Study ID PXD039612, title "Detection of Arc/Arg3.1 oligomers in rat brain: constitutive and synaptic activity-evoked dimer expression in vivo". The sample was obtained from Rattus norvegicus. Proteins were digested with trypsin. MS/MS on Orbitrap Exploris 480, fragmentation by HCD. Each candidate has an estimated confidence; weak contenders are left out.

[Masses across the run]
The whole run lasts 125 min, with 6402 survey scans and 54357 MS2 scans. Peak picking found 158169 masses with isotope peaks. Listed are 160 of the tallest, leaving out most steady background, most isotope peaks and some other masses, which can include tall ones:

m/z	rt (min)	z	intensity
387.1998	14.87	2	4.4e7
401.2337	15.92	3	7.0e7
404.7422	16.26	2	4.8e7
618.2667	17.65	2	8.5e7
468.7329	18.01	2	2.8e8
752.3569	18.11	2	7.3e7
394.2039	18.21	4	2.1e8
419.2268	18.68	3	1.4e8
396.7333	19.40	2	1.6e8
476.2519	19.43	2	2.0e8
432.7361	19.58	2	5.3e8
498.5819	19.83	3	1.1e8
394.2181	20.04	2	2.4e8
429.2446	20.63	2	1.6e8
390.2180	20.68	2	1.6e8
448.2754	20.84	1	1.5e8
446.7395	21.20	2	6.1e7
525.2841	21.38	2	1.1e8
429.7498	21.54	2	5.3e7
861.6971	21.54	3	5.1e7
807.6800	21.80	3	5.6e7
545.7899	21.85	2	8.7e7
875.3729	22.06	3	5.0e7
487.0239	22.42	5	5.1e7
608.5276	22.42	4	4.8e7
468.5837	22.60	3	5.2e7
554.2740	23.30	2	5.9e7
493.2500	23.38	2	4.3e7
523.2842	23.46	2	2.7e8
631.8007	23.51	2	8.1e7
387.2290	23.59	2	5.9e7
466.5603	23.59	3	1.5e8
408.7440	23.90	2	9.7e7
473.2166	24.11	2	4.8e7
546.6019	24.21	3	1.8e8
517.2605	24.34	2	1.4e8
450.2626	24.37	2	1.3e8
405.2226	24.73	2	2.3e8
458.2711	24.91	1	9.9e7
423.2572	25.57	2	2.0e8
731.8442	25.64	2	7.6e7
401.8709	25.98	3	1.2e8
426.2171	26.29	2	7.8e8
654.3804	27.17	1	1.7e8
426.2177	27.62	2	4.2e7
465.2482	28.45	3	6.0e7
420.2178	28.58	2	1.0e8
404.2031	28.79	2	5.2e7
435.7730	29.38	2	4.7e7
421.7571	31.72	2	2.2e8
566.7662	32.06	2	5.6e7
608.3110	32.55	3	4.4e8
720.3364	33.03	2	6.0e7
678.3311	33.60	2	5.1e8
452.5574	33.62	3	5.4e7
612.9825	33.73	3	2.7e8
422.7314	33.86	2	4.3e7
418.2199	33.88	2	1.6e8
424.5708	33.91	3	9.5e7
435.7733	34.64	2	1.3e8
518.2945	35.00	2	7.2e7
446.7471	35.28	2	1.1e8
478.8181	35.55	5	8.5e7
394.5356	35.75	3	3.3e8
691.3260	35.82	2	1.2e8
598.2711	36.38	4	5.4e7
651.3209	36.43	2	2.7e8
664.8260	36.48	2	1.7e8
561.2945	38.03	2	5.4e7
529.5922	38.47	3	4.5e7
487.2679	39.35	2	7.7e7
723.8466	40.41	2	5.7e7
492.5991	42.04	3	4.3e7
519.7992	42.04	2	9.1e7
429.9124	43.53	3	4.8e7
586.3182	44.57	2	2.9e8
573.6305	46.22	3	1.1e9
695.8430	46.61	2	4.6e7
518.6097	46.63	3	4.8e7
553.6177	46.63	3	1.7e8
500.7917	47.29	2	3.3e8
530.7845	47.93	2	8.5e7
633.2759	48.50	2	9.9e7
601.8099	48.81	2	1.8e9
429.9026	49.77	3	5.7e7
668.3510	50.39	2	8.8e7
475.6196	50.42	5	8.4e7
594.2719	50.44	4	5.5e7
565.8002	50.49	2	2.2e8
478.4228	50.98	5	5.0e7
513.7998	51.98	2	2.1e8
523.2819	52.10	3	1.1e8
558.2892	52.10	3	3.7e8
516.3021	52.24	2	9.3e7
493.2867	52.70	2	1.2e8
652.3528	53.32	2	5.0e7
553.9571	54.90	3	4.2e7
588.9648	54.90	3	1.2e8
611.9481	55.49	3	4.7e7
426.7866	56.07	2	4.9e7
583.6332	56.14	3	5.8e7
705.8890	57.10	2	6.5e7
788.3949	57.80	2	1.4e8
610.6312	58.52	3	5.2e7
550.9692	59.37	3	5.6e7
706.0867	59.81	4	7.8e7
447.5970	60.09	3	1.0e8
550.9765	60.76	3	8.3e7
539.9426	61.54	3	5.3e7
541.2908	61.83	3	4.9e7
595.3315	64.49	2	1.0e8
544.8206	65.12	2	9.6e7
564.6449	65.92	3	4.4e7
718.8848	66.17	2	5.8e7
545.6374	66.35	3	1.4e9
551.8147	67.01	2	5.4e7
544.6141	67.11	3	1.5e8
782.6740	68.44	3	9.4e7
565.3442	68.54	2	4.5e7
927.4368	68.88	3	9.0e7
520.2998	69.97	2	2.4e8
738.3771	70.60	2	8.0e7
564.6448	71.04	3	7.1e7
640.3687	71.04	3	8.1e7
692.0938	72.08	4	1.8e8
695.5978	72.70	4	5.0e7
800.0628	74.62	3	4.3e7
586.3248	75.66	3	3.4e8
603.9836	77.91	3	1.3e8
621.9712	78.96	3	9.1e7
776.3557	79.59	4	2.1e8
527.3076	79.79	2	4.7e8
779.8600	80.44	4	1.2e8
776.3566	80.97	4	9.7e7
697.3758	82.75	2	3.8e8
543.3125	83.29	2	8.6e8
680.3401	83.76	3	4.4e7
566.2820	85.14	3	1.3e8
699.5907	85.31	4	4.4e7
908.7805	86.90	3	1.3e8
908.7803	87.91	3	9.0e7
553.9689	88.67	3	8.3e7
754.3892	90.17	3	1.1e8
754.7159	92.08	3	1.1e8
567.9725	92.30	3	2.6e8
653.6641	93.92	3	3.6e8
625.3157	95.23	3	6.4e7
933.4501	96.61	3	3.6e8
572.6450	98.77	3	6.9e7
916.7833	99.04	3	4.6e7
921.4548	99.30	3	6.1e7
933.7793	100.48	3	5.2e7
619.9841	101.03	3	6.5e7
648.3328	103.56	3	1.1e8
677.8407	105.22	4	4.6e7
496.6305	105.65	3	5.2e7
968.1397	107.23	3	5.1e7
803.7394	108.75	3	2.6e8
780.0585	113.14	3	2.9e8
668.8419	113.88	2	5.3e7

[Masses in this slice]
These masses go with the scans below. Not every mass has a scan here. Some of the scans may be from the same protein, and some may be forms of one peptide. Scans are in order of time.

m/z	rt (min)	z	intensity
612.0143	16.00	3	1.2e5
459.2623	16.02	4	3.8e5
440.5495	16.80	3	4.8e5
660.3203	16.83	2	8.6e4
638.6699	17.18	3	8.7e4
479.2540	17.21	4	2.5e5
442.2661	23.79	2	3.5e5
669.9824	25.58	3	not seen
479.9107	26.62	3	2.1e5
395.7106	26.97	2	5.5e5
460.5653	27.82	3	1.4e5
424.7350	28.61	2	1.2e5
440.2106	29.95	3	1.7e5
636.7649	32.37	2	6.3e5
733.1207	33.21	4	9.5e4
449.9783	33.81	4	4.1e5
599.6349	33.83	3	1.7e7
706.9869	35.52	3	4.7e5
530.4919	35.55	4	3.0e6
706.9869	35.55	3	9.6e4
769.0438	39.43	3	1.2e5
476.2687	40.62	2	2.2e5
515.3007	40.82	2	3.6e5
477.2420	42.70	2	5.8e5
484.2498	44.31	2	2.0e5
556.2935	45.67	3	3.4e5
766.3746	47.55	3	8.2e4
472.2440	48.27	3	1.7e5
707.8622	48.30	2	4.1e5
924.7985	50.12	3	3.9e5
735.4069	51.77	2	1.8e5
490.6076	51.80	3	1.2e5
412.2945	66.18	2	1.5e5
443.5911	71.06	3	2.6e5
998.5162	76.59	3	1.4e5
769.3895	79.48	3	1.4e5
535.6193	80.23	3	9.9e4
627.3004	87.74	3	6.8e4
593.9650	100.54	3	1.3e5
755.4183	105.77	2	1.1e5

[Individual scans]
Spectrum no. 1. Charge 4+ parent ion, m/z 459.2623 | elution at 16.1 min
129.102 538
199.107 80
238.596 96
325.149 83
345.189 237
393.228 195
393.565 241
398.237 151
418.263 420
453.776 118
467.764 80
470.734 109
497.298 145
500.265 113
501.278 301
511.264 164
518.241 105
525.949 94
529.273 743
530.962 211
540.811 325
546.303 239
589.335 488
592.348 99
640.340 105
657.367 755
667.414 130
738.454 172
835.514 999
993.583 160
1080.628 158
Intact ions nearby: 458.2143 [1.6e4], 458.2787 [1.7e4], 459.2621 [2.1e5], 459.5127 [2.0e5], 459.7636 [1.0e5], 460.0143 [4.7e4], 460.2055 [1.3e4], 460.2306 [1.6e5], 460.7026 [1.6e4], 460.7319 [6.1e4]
Annotated peaks: 398.237 is y4; 667.414 is y6 +LR; 738.454 is y7 +A; 835.514 is y8 +P; 418.263 is y8^2+; 453.776 is y9^2+ +A; 993.583 is y10 +S; 497.298 is y10^2+; 1080.628 is y11 +S; 540.811 is y11^2+; 589.335 is y12^2+ +P; 393.228 is y12^3+; 345.189 is b3 +RTS; 529.273 is b5 +PS; 657.367 is b6 +K; 500.265 is b10^2+; 530.962 is b16^3+; 129.102 is y1-H2O; 511.264 is b5-H2O; 640.340 is b6-NH3; 501.278 is a5; 393.565 is y12^3+ isotope
Peptide matches:
#1 RTSPSKPSSAPALRPGPK [0.99]
From: Microtubule-associated protein (Map4, A0A8I5ZRQ1)

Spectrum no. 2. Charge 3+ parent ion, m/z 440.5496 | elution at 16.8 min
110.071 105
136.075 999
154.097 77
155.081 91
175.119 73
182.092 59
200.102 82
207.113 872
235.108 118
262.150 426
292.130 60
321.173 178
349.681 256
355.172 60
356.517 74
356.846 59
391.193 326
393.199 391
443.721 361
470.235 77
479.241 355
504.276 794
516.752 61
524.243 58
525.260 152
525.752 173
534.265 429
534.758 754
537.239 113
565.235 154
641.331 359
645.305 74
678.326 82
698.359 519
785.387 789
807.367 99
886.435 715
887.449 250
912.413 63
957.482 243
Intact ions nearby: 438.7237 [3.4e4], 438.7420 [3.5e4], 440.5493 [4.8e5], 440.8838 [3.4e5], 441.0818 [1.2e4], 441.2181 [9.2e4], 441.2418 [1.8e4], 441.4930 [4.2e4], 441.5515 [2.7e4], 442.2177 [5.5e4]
Annotated peaks: 175.119 is y1 +R; 262.150 is y2 +S; 391.193 is y3 +E; 504.276 is y4 +L; 641.331 is y5 +H; 321.173 is y5^2+; 698.359 is y6 +G; 349.681 is y6^2+; 785.387 is y7 +S; 393.199 is y7^2+; 886.435 is y8 +T; 443.721 is y8^2+; 957.482 is y9 +A; 479.241 is y9^2+; 235.108 is b2 +AY; 470.235 is y9-H2O^2+; 534.265 is y10-H2O^2+; 534.758 is y10-NH3^2+; 912.413 is b9-NH3; 207.113 is a2; 200.102 is int. QA; 292.130 is int. YQ; 110.071 is imm. H; 136.075 is imm. Y
Peptide matches:
#1 AYQATSGHLESR [0.99]
From: Microtubule-associated protein (Map4, A0A8I5ZRQ1)

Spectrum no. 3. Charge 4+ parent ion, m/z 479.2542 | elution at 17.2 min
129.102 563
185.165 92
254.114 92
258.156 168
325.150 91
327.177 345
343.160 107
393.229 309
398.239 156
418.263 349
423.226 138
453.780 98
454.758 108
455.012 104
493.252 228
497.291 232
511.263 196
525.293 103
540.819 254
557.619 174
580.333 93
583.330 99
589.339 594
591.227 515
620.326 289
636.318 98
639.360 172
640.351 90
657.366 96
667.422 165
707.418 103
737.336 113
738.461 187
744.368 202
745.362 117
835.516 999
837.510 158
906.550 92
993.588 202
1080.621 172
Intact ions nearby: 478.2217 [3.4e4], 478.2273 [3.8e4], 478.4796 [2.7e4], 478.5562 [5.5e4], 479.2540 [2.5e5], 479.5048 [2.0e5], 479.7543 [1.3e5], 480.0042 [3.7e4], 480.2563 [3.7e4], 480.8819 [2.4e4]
Relative to scan 1, this peptide measures about 79.97 Da heavier. Recurring here: that scan's y8^2+, y9^2+, y10, y10^2+, y11, y11^2+, y12^2+ and y12^3+. Moved by the same mass, divided by the ion's charge: that scan's b6 to 737.336, b16^3+ to 557.619.
Annotated peaks: 398.239 is y4; 667.422 is y6 +LR; 738.461 is y7 +A; 835.516 is y8 +P; 418.263 is y8^2+; 906.550 is y9 +A; 453.780 is y9^2+; 993.588 is y10 +S; 497.291 is y10^2+; 1080.621 is y11 +S; 540.819 is y11^2+; 589.339 is y12^2+ +P; 393.229 is y12^3+; 258.156 is b2 +RT; 737.336 is b6; 557.619 is b16^3+; 129.102 is y1-H2O; 580.333 is y12-H2O^2+; 327.177 is b3-H3PO4; 511.263 is b5-H3PO4; 591.227 is b5-H2O; 639.360 is b6-H3PO4; 454.758 is precursor-H3PO4^4+; 343.160 is int. PSSA; 455.012 is precursor-H3PO4^4+ isotope
Peptide matches:
#1 RTS(+79.97)PSKPSSAPALRPGPK [0.95]
From: Microtubule-associated protein (Map4, A0A8I5ZRQ1)

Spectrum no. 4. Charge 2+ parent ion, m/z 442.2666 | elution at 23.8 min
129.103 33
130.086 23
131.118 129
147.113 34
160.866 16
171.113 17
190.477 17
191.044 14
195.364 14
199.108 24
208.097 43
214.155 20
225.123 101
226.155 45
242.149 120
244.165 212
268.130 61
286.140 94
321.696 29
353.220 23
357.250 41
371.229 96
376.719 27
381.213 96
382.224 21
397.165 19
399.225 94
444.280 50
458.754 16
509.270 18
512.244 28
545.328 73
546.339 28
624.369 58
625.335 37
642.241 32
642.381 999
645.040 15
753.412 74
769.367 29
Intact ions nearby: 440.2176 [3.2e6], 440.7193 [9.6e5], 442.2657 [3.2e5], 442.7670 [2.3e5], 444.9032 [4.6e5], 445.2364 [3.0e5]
Annotated peaks: 147.113 is y1 +K; 244.165 is y2 +P; 357.250 is y3 +L; 444.280 is y4 +S; 545.328 is y5 +T; 642.381 is y6 +P; 321.696 is y6^2+; 242.149 is b2 +IQ; 129.103 is y1-H2O; 130.086 is y1-NH3; 226.155 is y2-H2O; 624.369 is y6-H2O; 753.412 is y7-NH3; 376.719 is y7-H2O^2+; 225.123 is b2-NH3; 509.270 is b5-H2O; 214.155 is a2; 171.113 is int. PT-CO; 199.108 is int. PT; 268.130 is int. PTS-H2O; 286.140 is int. PTS; 399.225 is int. PTSL
Peptide matches:
#1 IQPTSLPK [0.99]
From: a variant or close relative of Microtubule-associated protein (Map4, A0A8I5ZRQ1)

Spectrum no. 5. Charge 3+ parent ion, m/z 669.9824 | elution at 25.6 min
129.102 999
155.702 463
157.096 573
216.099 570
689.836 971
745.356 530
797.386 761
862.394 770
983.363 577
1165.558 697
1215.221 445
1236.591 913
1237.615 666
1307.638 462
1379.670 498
Annotated peaks: 1165.558 is y10; 1236.591 is y11 +A; 1307.638 is y12 +A; 689.836 is y13^2+ +A; 797.386 is y15^2+ +SQ; 157.096 is b2 +GV; 745.356 is y14-NH3^2+; 129.102 is a2; 216.099 is int. SQ
Peptide matches:
#1 GVEESQAAASEKEDLESTK [0.90]
From: GOLD domain-containing protein (Tmed8, A0ABK0M1P8)

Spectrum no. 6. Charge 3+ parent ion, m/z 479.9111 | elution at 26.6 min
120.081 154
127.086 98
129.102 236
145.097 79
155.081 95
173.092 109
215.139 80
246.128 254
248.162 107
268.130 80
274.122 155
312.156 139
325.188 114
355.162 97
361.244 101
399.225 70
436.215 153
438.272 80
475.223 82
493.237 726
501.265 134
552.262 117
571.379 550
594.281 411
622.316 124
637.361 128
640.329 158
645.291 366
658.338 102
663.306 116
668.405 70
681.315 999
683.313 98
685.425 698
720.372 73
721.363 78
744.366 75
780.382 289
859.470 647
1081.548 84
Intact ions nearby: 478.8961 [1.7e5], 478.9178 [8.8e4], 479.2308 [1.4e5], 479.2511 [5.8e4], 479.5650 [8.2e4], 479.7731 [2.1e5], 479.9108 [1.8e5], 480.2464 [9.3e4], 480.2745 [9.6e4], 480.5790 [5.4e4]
Annotated peaks: 436.215 is y4; 493.237 is y5 +G; 594.281 is y6 +T; 681.315 is y7 +S; 780.382 is y8 +V; 1081.548 is y11 +STL; 173.092 is b2 +AT; 658.338 is b7; 475.223 is y5-H2O; 663.306 is y7-H2O; 155.081 is b2-H2O; 640.329 is b7-H2O; 145.097 is a2; 215.139 is int. TL; 399.225 is int. PSTL
Peptide matches:
#1 ATSPSTLVSTGSSSR [0.99]
From: Microtubule-associated protein (Map4, A0A8I5ZRQ1)

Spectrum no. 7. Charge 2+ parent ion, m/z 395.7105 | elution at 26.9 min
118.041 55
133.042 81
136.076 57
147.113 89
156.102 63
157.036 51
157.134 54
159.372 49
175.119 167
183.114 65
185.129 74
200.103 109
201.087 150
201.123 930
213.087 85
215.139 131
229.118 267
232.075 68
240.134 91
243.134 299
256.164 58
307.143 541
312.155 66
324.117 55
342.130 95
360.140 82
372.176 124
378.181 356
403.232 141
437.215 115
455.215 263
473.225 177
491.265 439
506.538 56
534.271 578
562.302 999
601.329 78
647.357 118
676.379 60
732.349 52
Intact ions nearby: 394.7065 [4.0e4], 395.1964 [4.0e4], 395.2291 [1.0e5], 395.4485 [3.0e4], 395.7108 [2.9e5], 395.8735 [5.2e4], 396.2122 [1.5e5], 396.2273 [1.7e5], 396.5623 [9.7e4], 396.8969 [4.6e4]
Annotated peaks: 147.113 is y1 +K; 307.143 is y2 +C(+57.02); 378.181 is y3 +A; 491.265 is y4 +L; 562.302 is y5 +A; 229.118 is b2 +DL; 201.123 is a2; 157.134 is int. LA-CO; 185.129 is int. LA; 232.075 is int. AC(+57.02); 256.164 is int. ALA; 133.042 is imm. C(cam)
Peptide matches:
#1 DLALAC(+57.02)K [0.98]
From: Hsc70-interacting protein (St13, P50503)

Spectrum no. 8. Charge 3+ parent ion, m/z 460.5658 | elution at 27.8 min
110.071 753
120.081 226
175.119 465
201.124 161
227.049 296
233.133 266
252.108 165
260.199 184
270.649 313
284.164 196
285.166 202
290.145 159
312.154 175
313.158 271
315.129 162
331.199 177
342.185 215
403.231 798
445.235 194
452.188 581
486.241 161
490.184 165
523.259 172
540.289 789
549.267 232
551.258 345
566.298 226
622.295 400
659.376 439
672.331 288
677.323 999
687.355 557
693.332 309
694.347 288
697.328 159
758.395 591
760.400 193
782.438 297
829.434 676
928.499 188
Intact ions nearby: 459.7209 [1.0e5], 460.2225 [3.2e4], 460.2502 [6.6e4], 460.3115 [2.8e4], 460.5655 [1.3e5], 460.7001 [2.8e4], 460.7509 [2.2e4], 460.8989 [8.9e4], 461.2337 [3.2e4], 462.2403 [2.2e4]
Annotated peaks: 175.119 is y1 +R; 290.145 is y2 +D; 403.231 is y3 +L; 540.289 is y4 +H; 270.649 is y4^2+; 687.355 is y5 +F; 758.395 is y6 +A; 829.434 is y7 +A; 928.499 is y8 +V; 252.108 is b2 +HN; 452.188 is b4 +AE; 551.258 is b5 +V; 622.295 is b6 +A; 693.332 is b7 +A; 523.259 is y4-NH3; 315.129 is int. NAE; 110.071 is imm. H; 120.081 is imm. F
Peptide matches:
#1 HNAEVAAFHLDR [0.99]
From: FAM20 C-terminal domain-containing protein (Fam20b, A6ID16)

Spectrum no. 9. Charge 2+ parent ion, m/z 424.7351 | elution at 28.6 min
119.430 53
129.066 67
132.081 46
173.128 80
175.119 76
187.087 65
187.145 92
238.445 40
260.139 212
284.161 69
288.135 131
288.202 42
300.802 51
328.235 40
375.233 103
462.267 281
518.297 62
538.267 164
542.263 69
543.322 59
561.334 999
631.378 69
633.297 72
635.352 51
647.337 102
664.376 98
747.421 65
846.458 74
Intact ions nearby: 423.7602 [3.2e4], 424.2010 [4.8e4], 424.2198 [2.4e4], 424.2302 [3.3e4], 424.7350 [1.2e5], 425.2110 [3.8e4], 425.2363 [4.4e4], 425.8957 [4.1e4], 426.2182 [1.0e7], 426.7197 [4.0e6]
Annotated peaks: 175.119 is y1 +R; 375.233 is y3 +TV; 462.267 is y4 +S; 561.334 is y5 +V; 747.421 is y6 +W; 288.135 is b2 +TW; 543.322 is y5-H2O; 260.139 is a2
Peptide matches:
#1 TWVSTVR [0.99]
From: TAP binding protein (Tapbp, A0ABK0LGP5)

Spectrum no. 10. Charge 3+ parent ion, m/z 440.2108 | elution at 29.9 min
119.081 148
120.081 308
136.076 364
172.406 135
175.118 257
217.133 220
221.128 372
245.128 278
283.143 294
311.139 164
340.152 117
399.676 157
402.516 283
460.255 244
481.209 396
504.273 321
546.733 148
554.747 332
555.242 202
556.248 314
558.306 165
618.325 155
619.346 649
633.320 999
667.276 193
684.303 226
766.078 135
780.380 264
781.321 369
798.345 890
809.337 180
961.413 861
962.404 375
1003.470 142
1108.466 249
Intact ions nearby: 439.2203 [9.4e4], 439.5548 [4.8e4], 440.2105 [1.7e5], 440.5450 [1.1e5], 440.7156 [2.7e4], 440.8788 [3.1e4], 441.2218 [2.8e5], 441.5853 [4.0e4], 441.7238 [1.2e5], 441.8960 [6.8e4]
Annotated peaks: 175.118 is y1 +R; 556.248 is y4 +DHE; 684.303 is y5 +Q; 798.345 is y6 +N; 399.676 is y6^2+; 961.413 is y7 +Y; 481.209 is y7^2+; 1108.466 is y8 +F; 554.747 is y8^2+; 402.516 is y9^3+ +P; 667.276 is y5-NH3; 781.321 is y6-NH3; 217.133 is int. PF-CO; 245.128 is int. PF; 283.143 is int. FY-CO; 311.139 is int. FY; 120.081 is imm. F; 136.076 is imm. Y
Peptide matches:
#1 LPFYNQDHER [0.99]
From: a variant or close relative of RAC-gamma serine/threonine-protein kinase (Akt3, Q63484)

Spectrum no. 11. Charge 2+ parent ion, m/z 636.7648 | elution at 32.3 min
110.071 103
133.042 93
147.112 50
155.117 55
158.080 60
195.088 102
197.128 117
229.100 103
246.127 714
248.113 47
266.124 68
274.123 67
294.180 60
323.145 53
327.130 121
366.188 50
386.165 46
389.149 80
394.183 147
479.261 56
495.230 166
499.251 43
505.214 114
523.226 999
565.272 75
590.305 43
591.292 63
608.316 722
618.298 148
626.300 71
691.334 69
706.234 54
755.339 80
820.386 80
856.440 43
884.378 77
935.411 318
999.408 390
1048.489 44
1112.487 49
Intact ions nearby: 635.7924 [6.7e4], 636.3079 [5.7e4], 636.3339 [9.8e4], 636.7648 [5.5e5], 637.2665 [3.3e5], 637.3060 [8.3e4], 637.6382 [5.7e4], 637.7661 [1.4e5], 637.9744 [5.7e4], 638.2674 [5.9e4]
Annotated peaks: 147.112 is y1 +K; 294.180 is y2 +F; 479.261 is y4 +NA; 626.300 is y5 +M(+15.99); 755.339 is y6 +E; 884.378 is y7 +E; 999.408 is y8 +D; 1112.487 is y9 +L; 274.123 is b2 +C(+57.02)L; 389.149 is b3 +D; 820.386 is y7-CH4SO; 935.411 is y8-CH4SO; 1048.489 is y9-CH4SO; 133.042 is a1; 246.127 is a2
Peptide matches:
#1 C(+57.02)LDEEM(+15.99)NAFK [0.99]
From: Septin (Septin6, A0A8I6AA08)

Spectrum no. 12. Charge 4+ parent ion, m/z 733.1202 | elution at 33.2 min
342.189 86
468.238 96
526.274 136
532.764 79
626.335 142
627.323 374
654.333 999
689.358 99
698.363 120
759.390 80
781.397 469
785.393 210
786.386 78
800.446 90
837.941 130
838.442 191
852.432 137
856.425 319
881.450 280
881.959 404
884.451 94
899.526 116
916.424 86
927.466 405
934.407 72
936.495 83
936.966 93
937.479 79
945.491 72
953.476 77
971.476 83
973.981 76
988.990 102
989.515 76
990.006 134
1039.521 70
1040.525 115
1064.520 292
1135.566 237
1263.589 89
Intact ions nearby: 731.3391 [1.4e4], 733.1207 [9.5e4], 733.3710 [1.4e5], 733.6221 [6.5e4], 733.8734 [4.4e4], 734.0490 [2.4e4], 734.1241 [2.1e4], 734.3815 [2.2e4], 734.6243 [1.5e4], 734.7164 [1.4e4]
Annotated peaks: 627.323 is y6; 698.363 is y7 +A; 785.393 is y8 +S; 856.425 is y9 +A; 927.466 is y10 +A; 1064.520 is y11 +H; 532.764 is y11^2+; 1135.566 is y12 +A; 781.397 is y16^2+; 837.941 is y17^2+ +L; 881.450 is y18^2+ +S; 945.491 is y19^2+ +Q; 988.990 is y20^2+ +S; 1039.521 is y21^2+ +T; 759.390 is y23^3+ +PT; 342.189 is b3 +GRQ; 526.274 is b5 +PS; 654.333 is b6 +Q; 852.432 is b8 +PT; 953.476 is b9 +T; 1040.525 is b10 +S; 936.495 is y19-H2O^2+; 936.966 is y19-NH3^2+; 468.238 is b9-H2O^2+; 626.335 is a6; 838.442 is y17^2+ isotope; 881.959 is y18^2+ isotope
Peptide matches:
#1 GRQPSQPTTSQSLGQLQAHAASAPGSNPR [0.99]
From: Isoform 2 of Synaptotagmin-7 (Syt7, Q62747-2) (or a close relative)

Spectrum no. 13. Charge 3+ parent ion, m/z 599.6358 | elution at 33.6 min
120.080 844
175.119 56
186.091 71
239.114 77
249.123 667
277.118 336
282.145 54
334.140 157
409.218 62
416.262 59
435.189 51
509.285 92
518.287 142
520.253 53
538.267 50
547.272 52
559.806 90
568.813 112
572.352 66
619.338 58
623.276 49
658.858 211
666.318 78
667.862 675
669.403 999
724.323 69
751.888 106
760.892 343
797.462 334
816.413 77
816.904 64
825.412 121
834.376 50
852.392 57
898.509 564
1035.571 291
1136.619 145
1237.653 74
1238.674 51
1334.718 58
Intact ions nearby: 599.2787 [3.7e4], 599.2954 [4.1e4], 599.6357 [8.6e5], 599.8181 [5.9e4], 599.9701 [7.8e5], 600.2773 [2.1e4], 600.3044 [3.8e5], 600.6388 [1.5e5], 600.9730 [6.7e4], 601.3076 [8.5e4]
Annotated peaks: 175.119 is y1 +R; 416.262 is y3 +QL; 572.352 is y5 +GV; 669.403 is y6 +P; 797.462 is y7 +Q; 898.509 is y8 +T; 1035.571 is y9 +H; 518.287 is y9^2+; 1136.619 is y10 +T; 568.813 is y10^2+; 1237.653 is y11 +T; 619.338 is y11^2+; 1334.718 is y12 +P; 667.862 is y12^2+; 760.892 is y14^2+ +GE; 825.412 is y15^2+ +E; 277.118 is b2 +FE; 334.140 is b3 +G; 509.285 is y9-H2O^2+; 559.806 is y10-H2O^2+; 658.858 is y12-H2O^2+; 751.888 is y14-H2O^2+; 816.413 is y15-H2O^2+; 816.904 is y15-NH3^2+; 249.123 is a2; 239.114 is int. TH; 666.318 is int. PTTHTQ; 120.080 is imm. F
Peptide matches:
#1 FEGEPTTHTQPGVQLR [0.99]
From: Septin (Septin6, A0A8I6AA08)

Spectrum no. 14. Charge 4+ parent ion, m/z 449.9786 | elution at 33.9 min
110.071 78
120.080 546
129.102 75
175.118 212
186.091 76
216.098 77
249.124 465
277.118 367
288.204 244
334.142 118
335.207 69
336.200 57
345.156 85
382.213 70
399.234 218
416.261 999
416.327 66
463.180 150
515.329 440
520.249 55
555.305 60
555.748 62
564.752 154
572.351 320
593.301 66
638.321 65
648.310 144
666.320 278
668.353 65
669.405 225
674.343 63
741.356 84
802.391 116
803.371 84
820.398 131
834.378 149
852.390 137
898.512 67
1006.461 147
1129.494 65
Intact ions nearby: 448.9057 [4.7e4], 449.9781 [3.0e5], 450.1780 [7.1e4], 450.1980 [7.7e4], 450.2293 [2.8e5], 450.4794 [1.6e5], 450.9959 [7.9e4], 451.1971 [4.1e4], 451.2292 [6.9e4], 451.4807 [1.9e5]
Same neutral mass as scan 13, at another charge and at about the same time. Recurring here: scan 13's b2, b3, y1, y3, y5, y6 and y8.
Annotated peaks: 175.118 is y1 +R; 288.204 is y2 +L; 416.261 is y3 +Q; 515.329 is y4 +V; 572.351 is y5 +G; 669.405 is y6 +P; 335.207 is y6^2+; 399.234 is y7^2+ +Q; 898.512 is y8 +T; 277.118 is b2 +FE; 334.142 is b3 +G; 463.180 is b4 +E; 564.752 is b10^2+; 555.748 is b10-H2O^2+; 803.371 is b15-NH3^2+; 249.124 is a2; 666.320 is int. PTTHTQ; 110.071 is imm. H; 120.080 is imm. F
Peptide matches:
#1 FEGEPTTHTQPGVQLR [0.99]
From: Septin (Septin6, A0A8I6AA08)

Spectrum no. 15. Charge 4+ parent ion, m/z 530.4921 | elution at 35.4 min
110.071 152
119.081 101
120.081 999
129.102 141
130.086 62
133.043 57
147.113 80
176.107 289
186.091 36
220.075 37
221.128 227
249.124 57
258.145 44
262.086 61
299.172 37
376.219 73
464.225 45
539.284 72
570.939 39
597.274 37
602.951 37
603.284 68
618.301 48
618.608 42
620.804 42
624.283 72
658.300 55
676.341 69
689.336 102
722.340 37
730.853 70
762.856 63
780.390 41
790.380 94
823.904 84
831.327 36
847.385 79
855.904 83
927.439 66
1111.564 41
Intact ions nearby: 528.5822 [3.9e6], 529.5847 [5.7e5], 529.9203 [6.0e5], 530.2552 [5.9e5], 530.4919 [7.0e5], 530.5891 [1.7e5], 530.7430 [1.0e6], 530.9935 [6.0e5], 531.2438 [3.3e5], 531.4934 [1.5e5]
Annotated peaks: 147.113 is y1 +K; 376.219 is y3 +TQ; 539.284 is y4 +Y; 676.341 is y5 +H; 790.380 is y6 +N; 927.439 is y7 +H; 464.225 is y7^2+; 1111.564 is y9 +AL; 620.804 is y10^2+ +E; 689.336 is y11^2+ +H; 762.856 is y12^2+ +M(+15.99); 855.904 is y14^2+ +SV; 570.939 is y14^3+; 624.283 is y15^3+ +C(+57.02); 249.124 is b2 +FT; 129.102 is y1-H2O; 130.086 is y1-NH3; 258.145 is y2-NH3; 730.853 is y12-CH4SO^2+; 823.904 is y14-CH4SO^2+; 847.385 is y14-NH3^2+; 221.128 is a2; 262.086 is int. TC(+57.02); 110.071 is imm. H; 120.081 is imm. F; 133.043 is imm. C(cam)
Peptide matches:
#1 FTC(+57.02)SVM(+15.99)HEALHNHYTQK [0.99]

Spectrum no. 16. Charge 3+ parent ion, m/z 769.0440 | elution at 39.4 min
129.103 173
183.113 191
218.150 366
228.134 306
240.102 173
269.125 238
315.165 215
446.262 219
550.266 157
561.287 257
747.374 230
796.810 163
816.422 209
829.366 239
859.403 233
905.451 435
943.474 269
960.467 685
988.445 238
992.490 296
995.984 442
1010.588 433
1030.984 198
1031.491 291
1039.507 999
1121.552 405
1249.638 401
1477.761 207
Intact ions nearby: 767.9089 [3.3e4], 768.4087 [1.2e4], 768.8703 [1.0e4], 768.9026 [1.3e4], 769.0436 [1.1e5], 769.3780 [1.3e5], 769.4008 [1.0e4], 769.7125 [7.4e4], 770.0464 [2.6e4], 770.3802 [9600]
Annotated peaks: 218.150 is y2 +AK; 446.262 is y4 +EV; 561.287 is y5 +D; 747.374 is y7 +SV; 905.451 is y9 +GT; 992.490 is y10 +S; 1121.552 is y11 +E; 1249.638 is y12 +K; 1477.761 is y14 +LD; 960.467 is y18^2+; 995.984 is y19^2+ +A; 1039.507 is y20^2+ +S; 228.134 is b3 +GAV; 315.165 is b4 +S; 129.103 is y1-H2O; 859.403 is y16-NH3^2+; 1030.984 is y20-NH3^2+; 1031.491 is y20-NH3^2+ isotope
Peptide matches:
#1 GAVSAGQQELDKESGTSVDEVAK [0.99]
From: Methionine aminopeptidase 2 (Metap2, P38062)

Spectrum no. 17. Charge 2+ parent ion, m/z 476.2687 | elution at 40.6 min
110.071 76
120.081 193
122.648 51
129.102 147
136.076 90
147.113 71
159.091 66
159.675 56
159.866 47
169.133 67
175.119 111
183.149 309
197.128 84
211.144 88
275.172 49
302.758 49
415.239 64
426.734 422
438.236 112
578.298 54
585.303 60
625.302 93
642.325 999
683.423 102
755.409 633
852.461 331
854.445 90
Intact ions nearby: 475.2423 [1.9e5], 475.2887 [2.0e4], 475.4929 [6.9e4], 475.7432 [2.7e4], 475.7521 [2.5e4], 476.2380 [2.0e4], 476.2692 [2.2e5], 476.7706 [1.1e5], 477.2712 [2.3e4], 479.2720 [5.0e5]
Annotated peaks: 147.113 is y1 +K; 275.172 is y2 +Q; 438.236 is y3 +Y; 585.303 is y4 +F; 642.325 is y5 +G; 755.409 is y6 +I; 852.461 is y7 +P; 426.734 is y7^2+; 197.128 is b2 +VP; 129.102 is y1-H2O; 625.302 is y5-NH3; 169.133 is a2; 183.149 is int. PI-CO; 211.144 is int. PI; 578.298 is int. PIGFY; 120.081 is imm. F; 136.076 is imm. Y
Peptide matches:
#1 VPIGFYQK [0.99]
From: Phosphorylase b kinase regulatory subunit alpha, skeletal muscle isoform (Phka1, Q64649)

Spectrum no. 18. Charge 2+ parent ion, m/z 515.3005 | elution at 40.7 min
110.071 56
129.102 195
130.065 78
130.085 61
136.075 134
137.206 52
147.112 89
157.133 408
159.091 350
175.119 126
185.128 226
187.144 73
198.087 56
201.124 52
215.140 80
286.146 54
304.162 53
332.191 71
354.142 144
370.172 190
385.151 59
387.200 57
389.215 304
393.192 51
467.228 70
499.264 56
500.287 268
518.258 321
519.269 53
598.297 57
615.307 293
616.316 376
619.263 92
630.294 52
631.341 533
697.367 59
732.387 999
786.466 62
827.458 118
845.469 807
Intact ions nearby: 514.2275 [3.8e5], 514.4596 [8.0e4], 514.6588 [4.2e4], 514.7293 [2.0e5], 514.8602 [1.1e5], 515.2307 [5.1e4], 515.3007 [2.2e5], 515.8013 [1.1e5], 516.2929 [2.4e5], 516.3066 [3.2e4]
Annotated peaks: 147.112 is y1 +K; 332.191 is y3 +GQ; 389.215 is y4 +G; 518.258 is y5 +E; 631.341 is y6 +L; 732.387 is y7 +T; 845.469 is y8 +L; 185.128 is b2 +AL; 129.102 is y1-H2O; 130.085 is y1-NH3; 827.458 is y8-H2O; 157.133 is a2; 187.144 is int. LT-CO; 215.140 is int. LT
Peptide matches:
#1 ALLTLEGGQK [0.99]
From: FAM20 C-terminal domain-containing protein (Fam20b, A6ID16)

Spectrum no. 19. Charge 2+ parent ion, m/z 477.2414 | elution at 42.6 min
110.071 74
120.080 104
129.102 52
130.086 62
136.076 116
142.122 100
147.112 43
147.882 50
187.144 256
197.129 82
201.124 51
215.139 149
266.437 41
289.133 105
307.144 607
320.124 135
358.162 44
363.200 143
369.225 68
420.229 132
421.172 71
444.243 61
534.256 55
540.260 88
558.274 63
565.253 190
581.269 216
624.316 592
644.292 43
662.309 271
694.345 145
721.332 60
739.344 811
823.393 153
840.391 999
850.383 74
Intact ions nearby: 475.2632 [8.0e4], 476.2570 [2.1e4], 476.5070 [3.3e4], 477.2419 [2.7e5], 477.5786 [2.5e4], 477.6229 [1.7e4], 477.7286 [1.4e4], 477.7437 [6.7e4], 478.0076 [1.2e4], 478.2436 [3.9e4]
Annotated peaks: 147.112 is y1 +K; 307.144 is y2 +C(+57.02); 420.229 is y3 +L; 624.316 is y5 +FG; 739.344 is y6 +D; 840.391 is y7 +T; 215.139 is b2 +IT; 534.256 is b5 +DFG; 129.102 is y1-H2O; 130.086 is y1-NH3; 289.133 is y2-H2O; 721.332 is y6-H2O; 197.129 is b2-H2O; 187.144 is a2; 320.124 is int. DFG; 421.172 is int. TDFG; 120.080 is imm. F
Peptide matches:
#1 ITDFGLC(+57.02)K [0.85]
#2 LTDFGLC(+57.02)K [0.10]
From: RAC-gamma serine/threonine-protein kinase (Akt3, Q63484) (or a close relative)

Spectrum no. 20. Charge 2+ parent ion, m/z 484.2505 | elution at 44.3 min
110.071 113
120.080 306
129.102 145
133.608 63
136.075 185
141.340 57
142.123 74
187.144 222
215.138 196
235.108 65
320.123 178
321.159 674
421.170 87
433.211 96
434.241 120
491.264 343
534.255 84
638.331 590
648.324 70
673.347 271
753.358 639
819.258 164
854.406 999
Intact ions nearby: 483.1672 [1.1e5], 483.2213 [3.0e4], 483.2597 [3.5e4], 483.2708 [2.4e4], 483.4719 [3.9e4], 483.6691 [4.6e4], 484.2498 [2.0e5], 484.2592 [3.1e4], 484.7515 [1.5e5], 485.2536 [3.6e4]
Relative to scan 19, the neutral mass is about 14.02 Da heavier. Recurring here: scan 19's b2 and b5. Shifted by that mass: that scan's y2 to 321.159, y3 to 434.241, y5 to 638.331, y6 to 753.358, y7 to 854.406.
Annotated peaks: 321.159 is y2 +C(+71.04)K; 434.241 is y3 +L; 491.264 is y4 +G; 638.331 is y5 +F; 753.358 is y6 +D; 854.406 is y7 +T; 215.138 is b2 +IT; 534.255 is b5 +DFG; 129.102 is y1-H2O; 187.144 is a2; 320.123 is int. DFG; 421.170 is int. TDFG; 433.211 is int. DFGL; 120.080 is imm. F
Peptide matches:
#1 ITDFGLC(+71.04)K [0.75]
From: RAC-gamma serine/threonine-protein kinase (Akt3, Q63484) (or a close relative), if the peptide is right

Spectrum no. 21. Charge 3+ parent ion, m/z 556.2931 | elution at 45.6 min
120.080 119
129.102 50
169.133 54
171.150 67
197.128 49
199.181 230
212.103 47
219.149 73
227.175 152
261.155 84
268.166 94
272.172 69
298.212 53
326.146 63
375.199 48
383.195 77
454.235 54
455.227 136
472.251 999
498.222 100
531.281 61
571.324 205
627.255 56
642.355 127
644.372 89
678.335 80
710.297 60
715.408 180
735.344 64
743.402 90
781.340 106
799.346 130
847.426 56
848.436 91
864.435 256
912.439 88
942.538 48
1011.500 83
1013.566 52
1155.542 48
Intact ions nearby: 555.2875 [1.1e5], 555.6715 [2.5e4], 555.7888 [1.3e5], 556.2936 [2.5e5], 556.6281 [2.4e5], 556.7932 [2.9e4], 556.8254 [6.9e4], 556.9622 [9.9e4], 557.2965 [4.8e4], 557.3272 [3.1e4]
Annotated peaks: 261.155 is y2 +NK; 375.199 is y3 +N; 472.251 is y4 +P; 571.324 is y5 +V; 642.355 is y6 +A; 743.402 is y7 +T; 227.175 is b2 +LI; 298.212 is b3 +A; 129.102 is y1-H2O; 455.227 is y4-NH3; 199.181 is a2; 169.133 is int. PV-CO; 197.128 is int. PV; 212.103 is int. PN; 268.166 is int. APV; 326.146 is int. PNN; 383.195 is int. PVAD; 498.222 is int. PVADD
Peptide matches:
#1 LIAPVADDETAVPNNK [0.99]
From: L-lactate dehydrogenase B chain (Ldhb, P42123)

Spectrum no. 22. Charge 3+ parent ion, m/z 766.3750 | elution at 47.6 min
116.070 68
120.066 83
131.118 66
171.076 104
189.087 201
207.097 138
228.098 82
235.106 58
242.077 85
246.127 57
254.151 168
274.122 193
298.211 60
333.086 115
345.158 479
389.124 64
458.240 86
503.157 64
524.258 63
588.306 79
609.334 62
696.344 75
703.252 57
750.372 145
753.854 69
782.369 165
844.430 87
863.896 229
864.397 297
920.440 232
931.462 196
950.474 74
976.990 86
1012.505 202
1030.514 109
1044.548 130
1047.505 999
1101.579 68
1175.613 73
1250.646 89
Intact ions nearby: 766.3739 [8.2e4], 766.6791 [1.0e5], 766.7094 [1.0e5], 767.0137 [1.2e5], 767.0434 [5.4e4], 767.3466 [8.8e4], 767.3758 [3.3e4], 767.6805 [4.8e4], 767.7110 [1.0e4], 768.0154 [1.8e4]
Annotated peaks: 750.372 is y8; 1047.505 is y11 +PAE; 524.258 is y11^2+; 1175.613 is y12 +K; 588.306 is y12^2+; 696.344 is y14^2+ +SE; 753.854 is y15^2+ +D; 782.369 is y16^2+ +G; 863.896 is y17^2+ +Y; 920.440 is y18^2+ +L; 976.990 is y19^2+ +L; 1012.505 is y20^2+ +A; 274.122 is b2 +LC(+57.02); 345.158 is b3 +A; 458.240 is b4 +L; 246.127 is a2; 171.076 is int. TS-H2O; 189.087 is int. TS; 298.211 is int. ALL; 864.397 is y17^2+ isotope
Peptide matches:
#1 LC(+57.02)ALLYGDSEKPAESGGSVTSR [0.90]
From: Glutamate decarboxylase 2 (Gad2, Q05683)

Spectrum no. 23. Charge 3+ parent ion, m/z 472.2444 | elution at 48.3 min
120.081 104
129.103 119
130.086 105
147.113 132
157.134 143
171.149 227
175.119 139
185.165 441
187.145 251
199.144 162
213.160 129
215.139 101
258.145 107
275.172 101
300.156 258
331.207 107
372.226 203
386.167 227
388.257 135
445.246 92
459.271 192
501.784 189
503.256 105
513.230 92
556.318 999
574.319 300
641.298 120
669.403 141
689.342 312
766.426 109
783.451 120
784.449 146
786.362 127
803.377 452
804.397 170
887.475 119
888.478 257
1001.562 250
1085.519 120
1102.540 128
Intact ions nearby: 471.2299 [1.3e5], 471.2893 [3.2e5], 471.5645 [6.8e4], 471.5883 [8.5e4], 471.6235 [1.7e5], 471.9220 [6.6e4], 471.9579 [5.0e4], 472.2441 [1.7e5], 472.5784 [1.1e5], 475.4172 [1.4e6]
Annotated peaks: 147.113 is y1 +K; 275.172 is y2 +Q; 388.257 is y3 +L; 574.319 is y5 +GE; 689.342 is y6 +D; 803.377 is y7 +N; 1102.540 is y10 +DAL; 129.103 is y1-H2O; 130.086 is y1-NH3; 258.145 is y2-NH3; 556.318 is y5-H2O; 786.362 is y7-NH3; 1085.519 is y10-NH3; 300.156 is int. AID
Peptide matches:
#1 GAAIDALNDGELQK [0.99]
From: Hsc70-interacting protein (St13, P50503)

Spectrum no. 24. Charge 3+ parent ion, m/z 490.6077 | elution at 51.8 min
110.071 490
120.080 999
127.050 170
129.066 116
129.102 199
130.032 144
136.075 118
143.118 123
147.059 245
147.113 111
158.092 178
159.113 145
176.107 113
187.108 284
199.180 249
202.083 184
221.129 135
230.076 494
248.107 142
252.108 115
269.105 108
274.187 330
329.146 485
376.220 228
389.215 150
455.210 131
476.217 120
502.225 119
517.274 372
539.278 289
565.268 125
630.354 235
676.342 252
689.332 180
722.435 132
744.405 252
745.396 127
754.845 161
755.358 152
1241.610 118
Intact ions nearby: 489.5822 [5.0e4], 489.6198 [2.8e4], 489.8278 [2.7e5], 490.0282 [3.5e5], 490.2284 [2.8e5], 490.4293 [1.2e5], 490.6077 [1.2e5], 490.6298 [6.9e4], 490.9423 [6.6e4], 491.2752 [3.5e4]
Annotated peaks: 274.187 is y2 +VR; 389.215 is y3 +D; 517.274 is y4 +Q; 630.354 is y5 +L; 744.405 is y6 +N; 158.092 is y1-NH3; 199.180 is a2
Peptide matches:
#1 LLAVNNTNLQDVR [0.90]
From: Disks large homolog 3 (Dlg3, Q62936)

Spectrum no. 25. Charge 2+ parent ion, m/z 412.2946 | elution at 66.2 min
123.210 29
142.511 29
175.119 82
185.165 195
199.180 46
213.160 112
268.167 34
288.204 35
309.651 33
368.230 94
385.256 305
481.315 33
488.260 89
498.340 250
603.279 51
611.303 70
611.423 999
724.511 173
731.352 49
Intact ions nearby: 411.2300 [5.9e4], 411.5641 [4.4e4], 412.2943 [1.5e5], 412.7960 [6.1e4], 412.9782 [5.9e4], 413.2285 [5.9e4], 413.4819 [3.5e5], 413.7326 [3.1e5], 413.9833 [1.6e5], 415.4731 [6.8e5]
Annotated peaks: 175.119 is y1 +R; 385.256 is y3 +LP; 498.340 is y4 +L; 611.423 is y5 +L; 724.511 is y6 +I; 213.160 is b2 +VI; 368.230 is y3-NH3; 481.315 is y4-NH3; 185.165 is a2
Peptide matches:
#1 VILLLPR [0.90]
From: Similar to NOL1R protein Williams-Beuren syndrome critical region protein 20, isoform CRA_b (RGD1310137, A6JDC2)

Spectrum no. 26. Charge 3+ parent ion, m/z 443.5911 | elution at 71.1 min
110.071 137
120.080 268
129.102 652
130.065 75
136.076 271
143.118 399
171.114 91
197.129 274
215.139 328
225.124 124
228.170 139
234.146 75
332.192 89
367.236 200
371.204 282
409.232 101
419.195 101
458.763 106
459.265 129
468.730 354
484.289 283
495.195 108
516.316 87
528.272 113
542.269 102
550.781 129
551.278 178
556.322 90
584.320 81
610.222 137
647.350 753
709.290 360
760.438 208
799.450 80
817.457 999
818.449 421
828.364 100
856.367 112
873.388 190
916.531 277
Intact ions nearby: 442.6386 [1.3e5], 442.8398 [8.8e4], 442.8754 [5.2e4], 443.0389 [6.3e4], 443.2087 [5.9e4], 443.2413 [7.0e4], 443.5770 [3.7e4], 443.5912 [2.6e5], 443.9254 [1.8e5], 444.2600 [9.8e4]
Annotated peaks: 234.146 is y2 +SK; 371.204 is y3 +H; 484.289 is y4 +L; 647.350 is y5 +Y; 760.438 is y6 +L; 817.457 is y7 +G; 409.232 is y7^2+; 916.531 is y8 +V; 458.763 is y8^2+; 129.102 is y1-H2O; 799.450 is y7-H2O; 225.124 is b2-H2O; 215.139 is a2; 143.118 is int. LG-CO; 171.114 is int. LG; 110.071 is imm. H; 136.076 is imm. Y
Peptide matches:
#1 ELGIVGLYLHSK [0.99]
From: Microtubule-associated protein (Map4, A0A8I5ZRQ1)

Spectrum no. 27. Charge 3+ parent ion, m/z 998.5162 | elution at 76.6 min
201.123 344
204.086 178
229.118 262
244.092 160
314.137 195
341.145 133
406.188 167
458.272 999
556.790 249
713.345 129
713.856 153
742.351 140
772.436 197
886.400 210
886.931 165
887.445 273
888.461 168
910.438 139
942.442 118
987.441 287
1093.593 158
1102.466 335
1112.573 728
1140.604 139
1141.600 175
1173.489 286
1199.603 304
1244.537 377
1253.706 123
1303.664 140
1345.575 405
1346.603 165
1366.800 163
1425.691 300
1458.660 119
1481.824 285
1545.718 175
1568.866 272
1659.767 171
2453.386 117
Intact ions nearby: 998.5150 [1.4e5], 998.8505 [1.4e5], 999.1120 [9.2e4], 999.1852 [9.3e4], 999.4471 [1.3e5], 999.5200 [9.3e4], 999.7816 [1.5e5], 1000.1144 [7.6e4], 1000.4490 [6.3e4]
Annotated peaks: 458.272 is y4; 772.436 is y7 +SQV; 887.445 is y8 +D; 1112.573 is y10 +PQ; 556.790 is y10^2+; 1199.603 is y11 +S; 1425.691 is y13 +PE; 713.345 is y13^2+; 1140.604 is b10; 1253.706 is b11 +L; 1366.800 is b12 +L; 1481.824 is b13 +D; 1568.866 is b14 +S; 201.123 is int. SL; 229.118 is int. LD; 244.092 is int. QD; 314.137 is int. SPE; 341.145 is int. PQD; 1141.600 is b10 isotope
Peptide matches:
#1 LFQPSRPSLNLLDSPESPQDSQVPSVR [0.90]
From: Phosphorylase b kinase regulatory subunit alpha, skeletal muscle isoform (Phka1, Q64649)

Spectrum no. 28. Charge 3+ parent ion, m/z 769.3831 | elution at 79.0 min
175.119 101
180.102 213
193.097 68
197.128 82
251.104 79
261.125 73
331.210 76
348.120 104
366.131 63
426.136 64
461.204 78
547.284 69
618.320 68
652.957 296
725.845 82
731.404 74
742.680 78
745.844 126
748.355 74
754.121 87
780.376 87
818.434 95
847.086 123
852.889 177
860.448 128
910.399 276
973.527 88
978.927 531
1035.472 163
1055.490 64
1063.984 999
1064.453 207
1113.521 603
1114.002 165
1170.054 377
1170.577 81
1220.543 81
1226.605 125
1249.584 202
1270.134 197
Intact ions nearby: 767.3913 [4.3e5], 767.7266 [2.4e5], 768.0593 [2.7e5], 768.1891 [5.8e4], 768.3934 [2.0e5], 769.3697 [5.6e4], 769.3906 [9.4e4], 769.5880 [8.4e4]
Annotated peaks: no assignments
Peptide matches: unidentified

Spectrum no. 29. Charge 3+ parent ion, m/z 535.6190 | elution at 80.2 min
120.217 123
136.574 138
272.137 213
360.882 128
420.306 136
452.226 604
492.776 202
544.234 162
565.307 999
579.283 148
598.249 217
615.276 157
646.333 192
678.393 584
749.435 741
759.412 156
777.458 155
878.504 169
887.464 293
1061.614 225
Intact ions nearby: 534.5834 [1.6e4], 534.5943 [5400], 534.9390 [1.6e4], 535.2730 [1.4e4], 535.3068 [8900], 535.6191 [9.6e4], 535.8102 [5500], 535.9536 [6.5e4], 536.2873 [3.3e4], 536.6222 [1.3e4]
Annotated peaks: 452.226 is y3 +YNR; 565.307 is y4 +L; 678.393 is y5 +I; 749.435 is y6 +A; 1061.614 is y9 +ALQ; 544.234 is b6; 615.276 is b7 +A; 272.137 is y2-NH3; 598.249 is b7-NH3
Peptide matches:
#1 ADANTAALQAILYNR [0.90]
From: NADH-ubiquinone oxidoreductase chain 5 (Mt-nd5, P11661)

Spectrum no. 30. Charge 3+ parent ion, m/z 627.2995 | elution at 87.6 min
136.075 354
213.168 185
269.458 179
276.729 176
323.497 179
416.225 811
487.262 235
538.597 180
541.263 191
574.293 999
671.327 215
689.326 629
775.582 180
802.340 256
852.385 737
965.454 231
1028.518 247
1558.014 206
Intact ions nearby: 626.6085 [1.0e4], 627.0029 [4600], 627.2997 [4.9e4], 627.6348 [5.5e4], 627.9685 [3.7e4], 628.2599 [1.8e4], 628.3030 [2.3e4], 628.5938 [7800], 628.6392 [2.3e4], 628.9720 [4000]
Annotated peaks: 416.225 is y4; 487.262 is y5 +A; 574.293 is y6 +S; 689.326 is y7 +D; 852.385 is y8 +Y; 541.263 is b6; 802.340 is b8 +C(+57.02)T; 1028.518 is b10 +LL; 136.075 is imm. Y
Peptide matches:
#1 DPASGIC(+57.02)TLLYDSAPSGR [0.90]
From: Phosphorylase b kinase regulatory subunit alpha, skeletal muscle isoform (Phka1, Q64649)

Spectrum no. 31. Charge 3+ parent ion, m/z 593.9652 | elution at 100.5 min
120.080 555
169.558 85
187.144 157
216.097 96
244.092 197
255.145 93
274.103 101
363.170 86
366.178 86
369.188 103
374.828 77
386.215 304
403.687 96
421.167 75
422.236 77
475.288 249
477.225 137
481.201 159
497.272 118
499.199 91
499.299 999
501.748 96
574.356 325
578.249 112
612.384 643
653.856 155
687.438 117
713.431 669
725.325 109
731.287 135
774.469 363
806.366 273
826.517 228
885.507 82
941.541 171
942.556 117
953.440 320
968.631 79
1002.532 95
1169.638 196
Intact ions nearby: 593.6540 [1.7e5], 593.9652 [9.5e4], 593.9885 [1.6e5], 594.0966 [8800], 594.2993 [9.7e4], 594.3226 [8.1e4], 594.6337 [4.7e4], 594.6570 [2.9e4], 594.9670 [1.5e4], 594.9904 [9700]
Annotated peaks: 475.288 is y4; 574.356 is y5 +V; 687.438 is y6 +L; 774.469 is y7 +S; 244.092 is b2 +DQ; 731.287 is b7; 885.507 is y8-NH3; 216.097 is a2; 274.103 is int. SGE; 120.080 is imm. F
Peptide matches:
#1 DQSGEVDFQSLVSQLK [0.90]
From: Phosphorylase b kinase regulatory subunit alpha, skeletal muscle isoform (Phka1, Q64649)
Another precursor seems to contribute: FPDIHDLDLTLLNPR/3 at m/z 593.65, with 386.215 is y3; 499.299 is y4; 612.384 is y5; 713.431 is y6; 725.325 is b6; 826.517 is y7; 941.541 is y8; 953.440 is b8

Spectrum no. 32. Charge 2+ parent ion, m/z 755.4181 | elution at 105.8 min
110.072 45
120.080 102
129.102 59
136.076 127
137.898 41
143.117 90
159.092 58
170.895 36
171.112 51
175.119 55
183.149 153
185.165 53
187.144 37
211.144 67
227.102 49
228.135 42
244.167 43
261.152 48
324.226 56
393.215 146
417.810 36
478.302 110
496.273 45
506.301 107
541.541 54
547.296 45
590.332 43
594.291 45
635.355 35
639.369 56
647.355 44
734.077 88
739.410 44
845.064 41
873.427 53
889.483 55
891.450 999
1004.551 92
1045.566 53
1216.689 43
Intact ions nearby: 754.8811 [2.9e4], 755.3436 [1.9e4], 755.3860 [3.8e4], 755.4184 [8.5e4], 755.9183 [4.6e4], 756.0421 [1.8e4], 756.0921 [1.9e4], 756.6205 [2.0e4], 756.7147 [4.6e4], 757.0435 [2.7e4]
Annotated peaks: 175.119 is y1 +R; 594.291 is y6; 891.450 is y9 +PSL; 1004.551 is y10 +L; 393.215 is b4; 506.301 is b5 +L; 873.427 is y9-H2O; 478.302 is a5; 183.149 is int. PL-CO; 211.144 is int. PL
Peptide matches:
#1 (-17.03)-QLAPLLPSLASSSSR [0.90]
From: Heterogeneous nuclear ribonucleoprotein D-like (Hnrnpdl, A0A0G2KAZ7)

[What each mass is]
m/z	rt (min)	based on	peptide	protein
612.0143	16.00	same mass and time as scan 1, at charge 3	RTSPSKPSSAPALRPGPK	Map4
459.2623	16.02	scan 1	RTSPSKPSSAPALRPGPK	Map4
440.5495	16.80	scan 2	AYQATSGHLESR	Map4
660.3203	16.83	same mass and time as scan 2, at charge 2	AYQATSGHLESR	Map4
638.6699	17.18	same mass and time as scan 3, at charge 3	RTS(+79.97)PSKPSSAPALRPGPK	Map4
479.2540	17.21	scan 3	RTS(+79.97)PSKPSSAPALRPGPK	Map4
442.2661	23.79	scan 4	IQPTSLPK	a variant or close relative of Map4
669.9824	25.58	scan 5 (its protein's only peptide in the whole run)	GVEESQAAASEKEDLESTK	Tmed8 (rests on one peptide)
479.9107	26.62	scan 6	ATSPSTLVSTGSSSR	Map4
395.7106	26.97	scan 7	DLALAC(+57.02)K	St13
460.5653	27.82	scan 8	HNAEVAAFHLDR	Fam20b
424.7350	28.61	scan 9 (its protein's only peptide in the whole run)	TWVSTVR	Tapbp (rests on one peptide)
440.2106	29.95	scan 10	LPFYNQDHER	a variant or close relative of Akt3
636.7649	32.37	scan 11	C(+57.02)LDEEM(+15.99)NAFK	Septin6
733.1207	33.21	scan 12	GRQPSQPTTSQSLGQLQAHAASAPGSNPR	Syt7 (or a close relative)
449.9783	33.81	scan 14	FEGEPTTHTQPGVQLR	Septin6
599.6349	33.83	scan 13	FEGEPTTHTQPGVQLR	Septin6
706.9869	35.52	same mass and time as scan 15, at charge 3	FTC(+57.02)SVM(+15.99)HEALHNHYTQK	-
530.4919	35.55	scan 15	FTC(+57.02)SVM(+15.99)HEALHNHYTQK	-
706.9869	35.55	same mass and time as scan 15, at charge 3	FTC(+57.02)SVM(+15.99)HEALHNHYTQK	-
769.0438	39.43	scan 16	GAVSAGQQELDKESGTSVDEVAK	Metap2
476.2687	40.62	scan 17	VPIGFYQK	Phka1
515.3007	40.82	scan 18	ALLTLEGGQK	Fam20b
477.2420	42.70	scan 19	ITDFGLC(+57.02)K	Akt3 (or a close relative)
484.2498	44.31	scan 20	ITDFGLC(+71.04)K (uncertain)	Akt3 (or a close relative), if the peptide is right
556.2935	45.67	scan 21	LIAPVADDETAVPNNK	Ldhb
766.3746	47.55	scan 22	LC(+57.02)ALLYGDSEKPAESGGSVTSR	Gad2
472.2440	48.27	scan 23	GAAIDALNDGELQK	St13
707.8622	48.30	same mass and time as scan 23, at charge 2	GAAIDALNDGELQK	St13
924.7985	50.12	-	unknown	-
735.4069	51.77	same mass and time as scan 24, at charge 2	LLAVNNTNLQDVR	Dlg3
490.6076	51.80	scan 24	LLAVNNTNLQDVR	Dlg3
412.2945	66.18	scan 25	VILLLPR	Similar to NOL1R protein Williams-Beuren syndrome critical region protein 20, isoform CRA_b (A6JDC2)
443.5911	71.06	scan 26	ELGIVGLYLHSK	Map4
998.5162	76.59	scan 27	LFQPSRPSLNLLDSPESPQDSQVPSVR	Phka1
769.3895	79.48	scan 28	unknown	-
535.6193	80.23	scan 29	ADANTAALQAILYNR	Mt-nd5
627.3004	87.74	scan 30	DPASGIC(+57.02)TLLYDSAPSGR	Phka1
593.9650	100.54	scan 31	DQSGEVDFQSLVSQLK	Phka1
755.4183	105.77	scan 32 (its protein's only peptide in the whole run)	(-17.03)-QLAPLLPSLASSSSR	Hnrnpdl (rests on one peptide)

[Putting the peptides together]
- Scans 1, 2, 3, 4, 6 and 26: 5 peptides of Microtubule-associated protein (Map4, A0A8I5ZRQ1) or of its close relatives.
- Scans 7 and 23: 2 peptides of Hsc70-interacting protein (St13, P50503). These scans cover residues 118-131 and 203-209 of its 368 residues.
- Scans 8 and 18: 2 peptides of FAM20 C-terminal domain-containing protein (Fam20b, A6ID16). These scans cover residues 110-119 and 144-155 of its 409 residues.
- Scans 10 and 19: 2 peptides of RAC-gamma serine/threonine-protein kinase (Akt3, Q63484) or of its close relatives. Scan 20 may belong here too.
- Scans 11, 13 and 14: 2 peptides of Septin (Septin6, A0A8I6AA08). These scans cover residues 67-82 and 388-397 of its 448 residues.
- Scans 17, 27, 30 and 31: 4 peptides of Phosphorylase b kinase regulatory subunit alpha, skeletal muscle isoform (Phka1, Q64649). These scans cover residues 724-750, 758-773, 1086-1093 and 1198-1215 of its 1242 residues.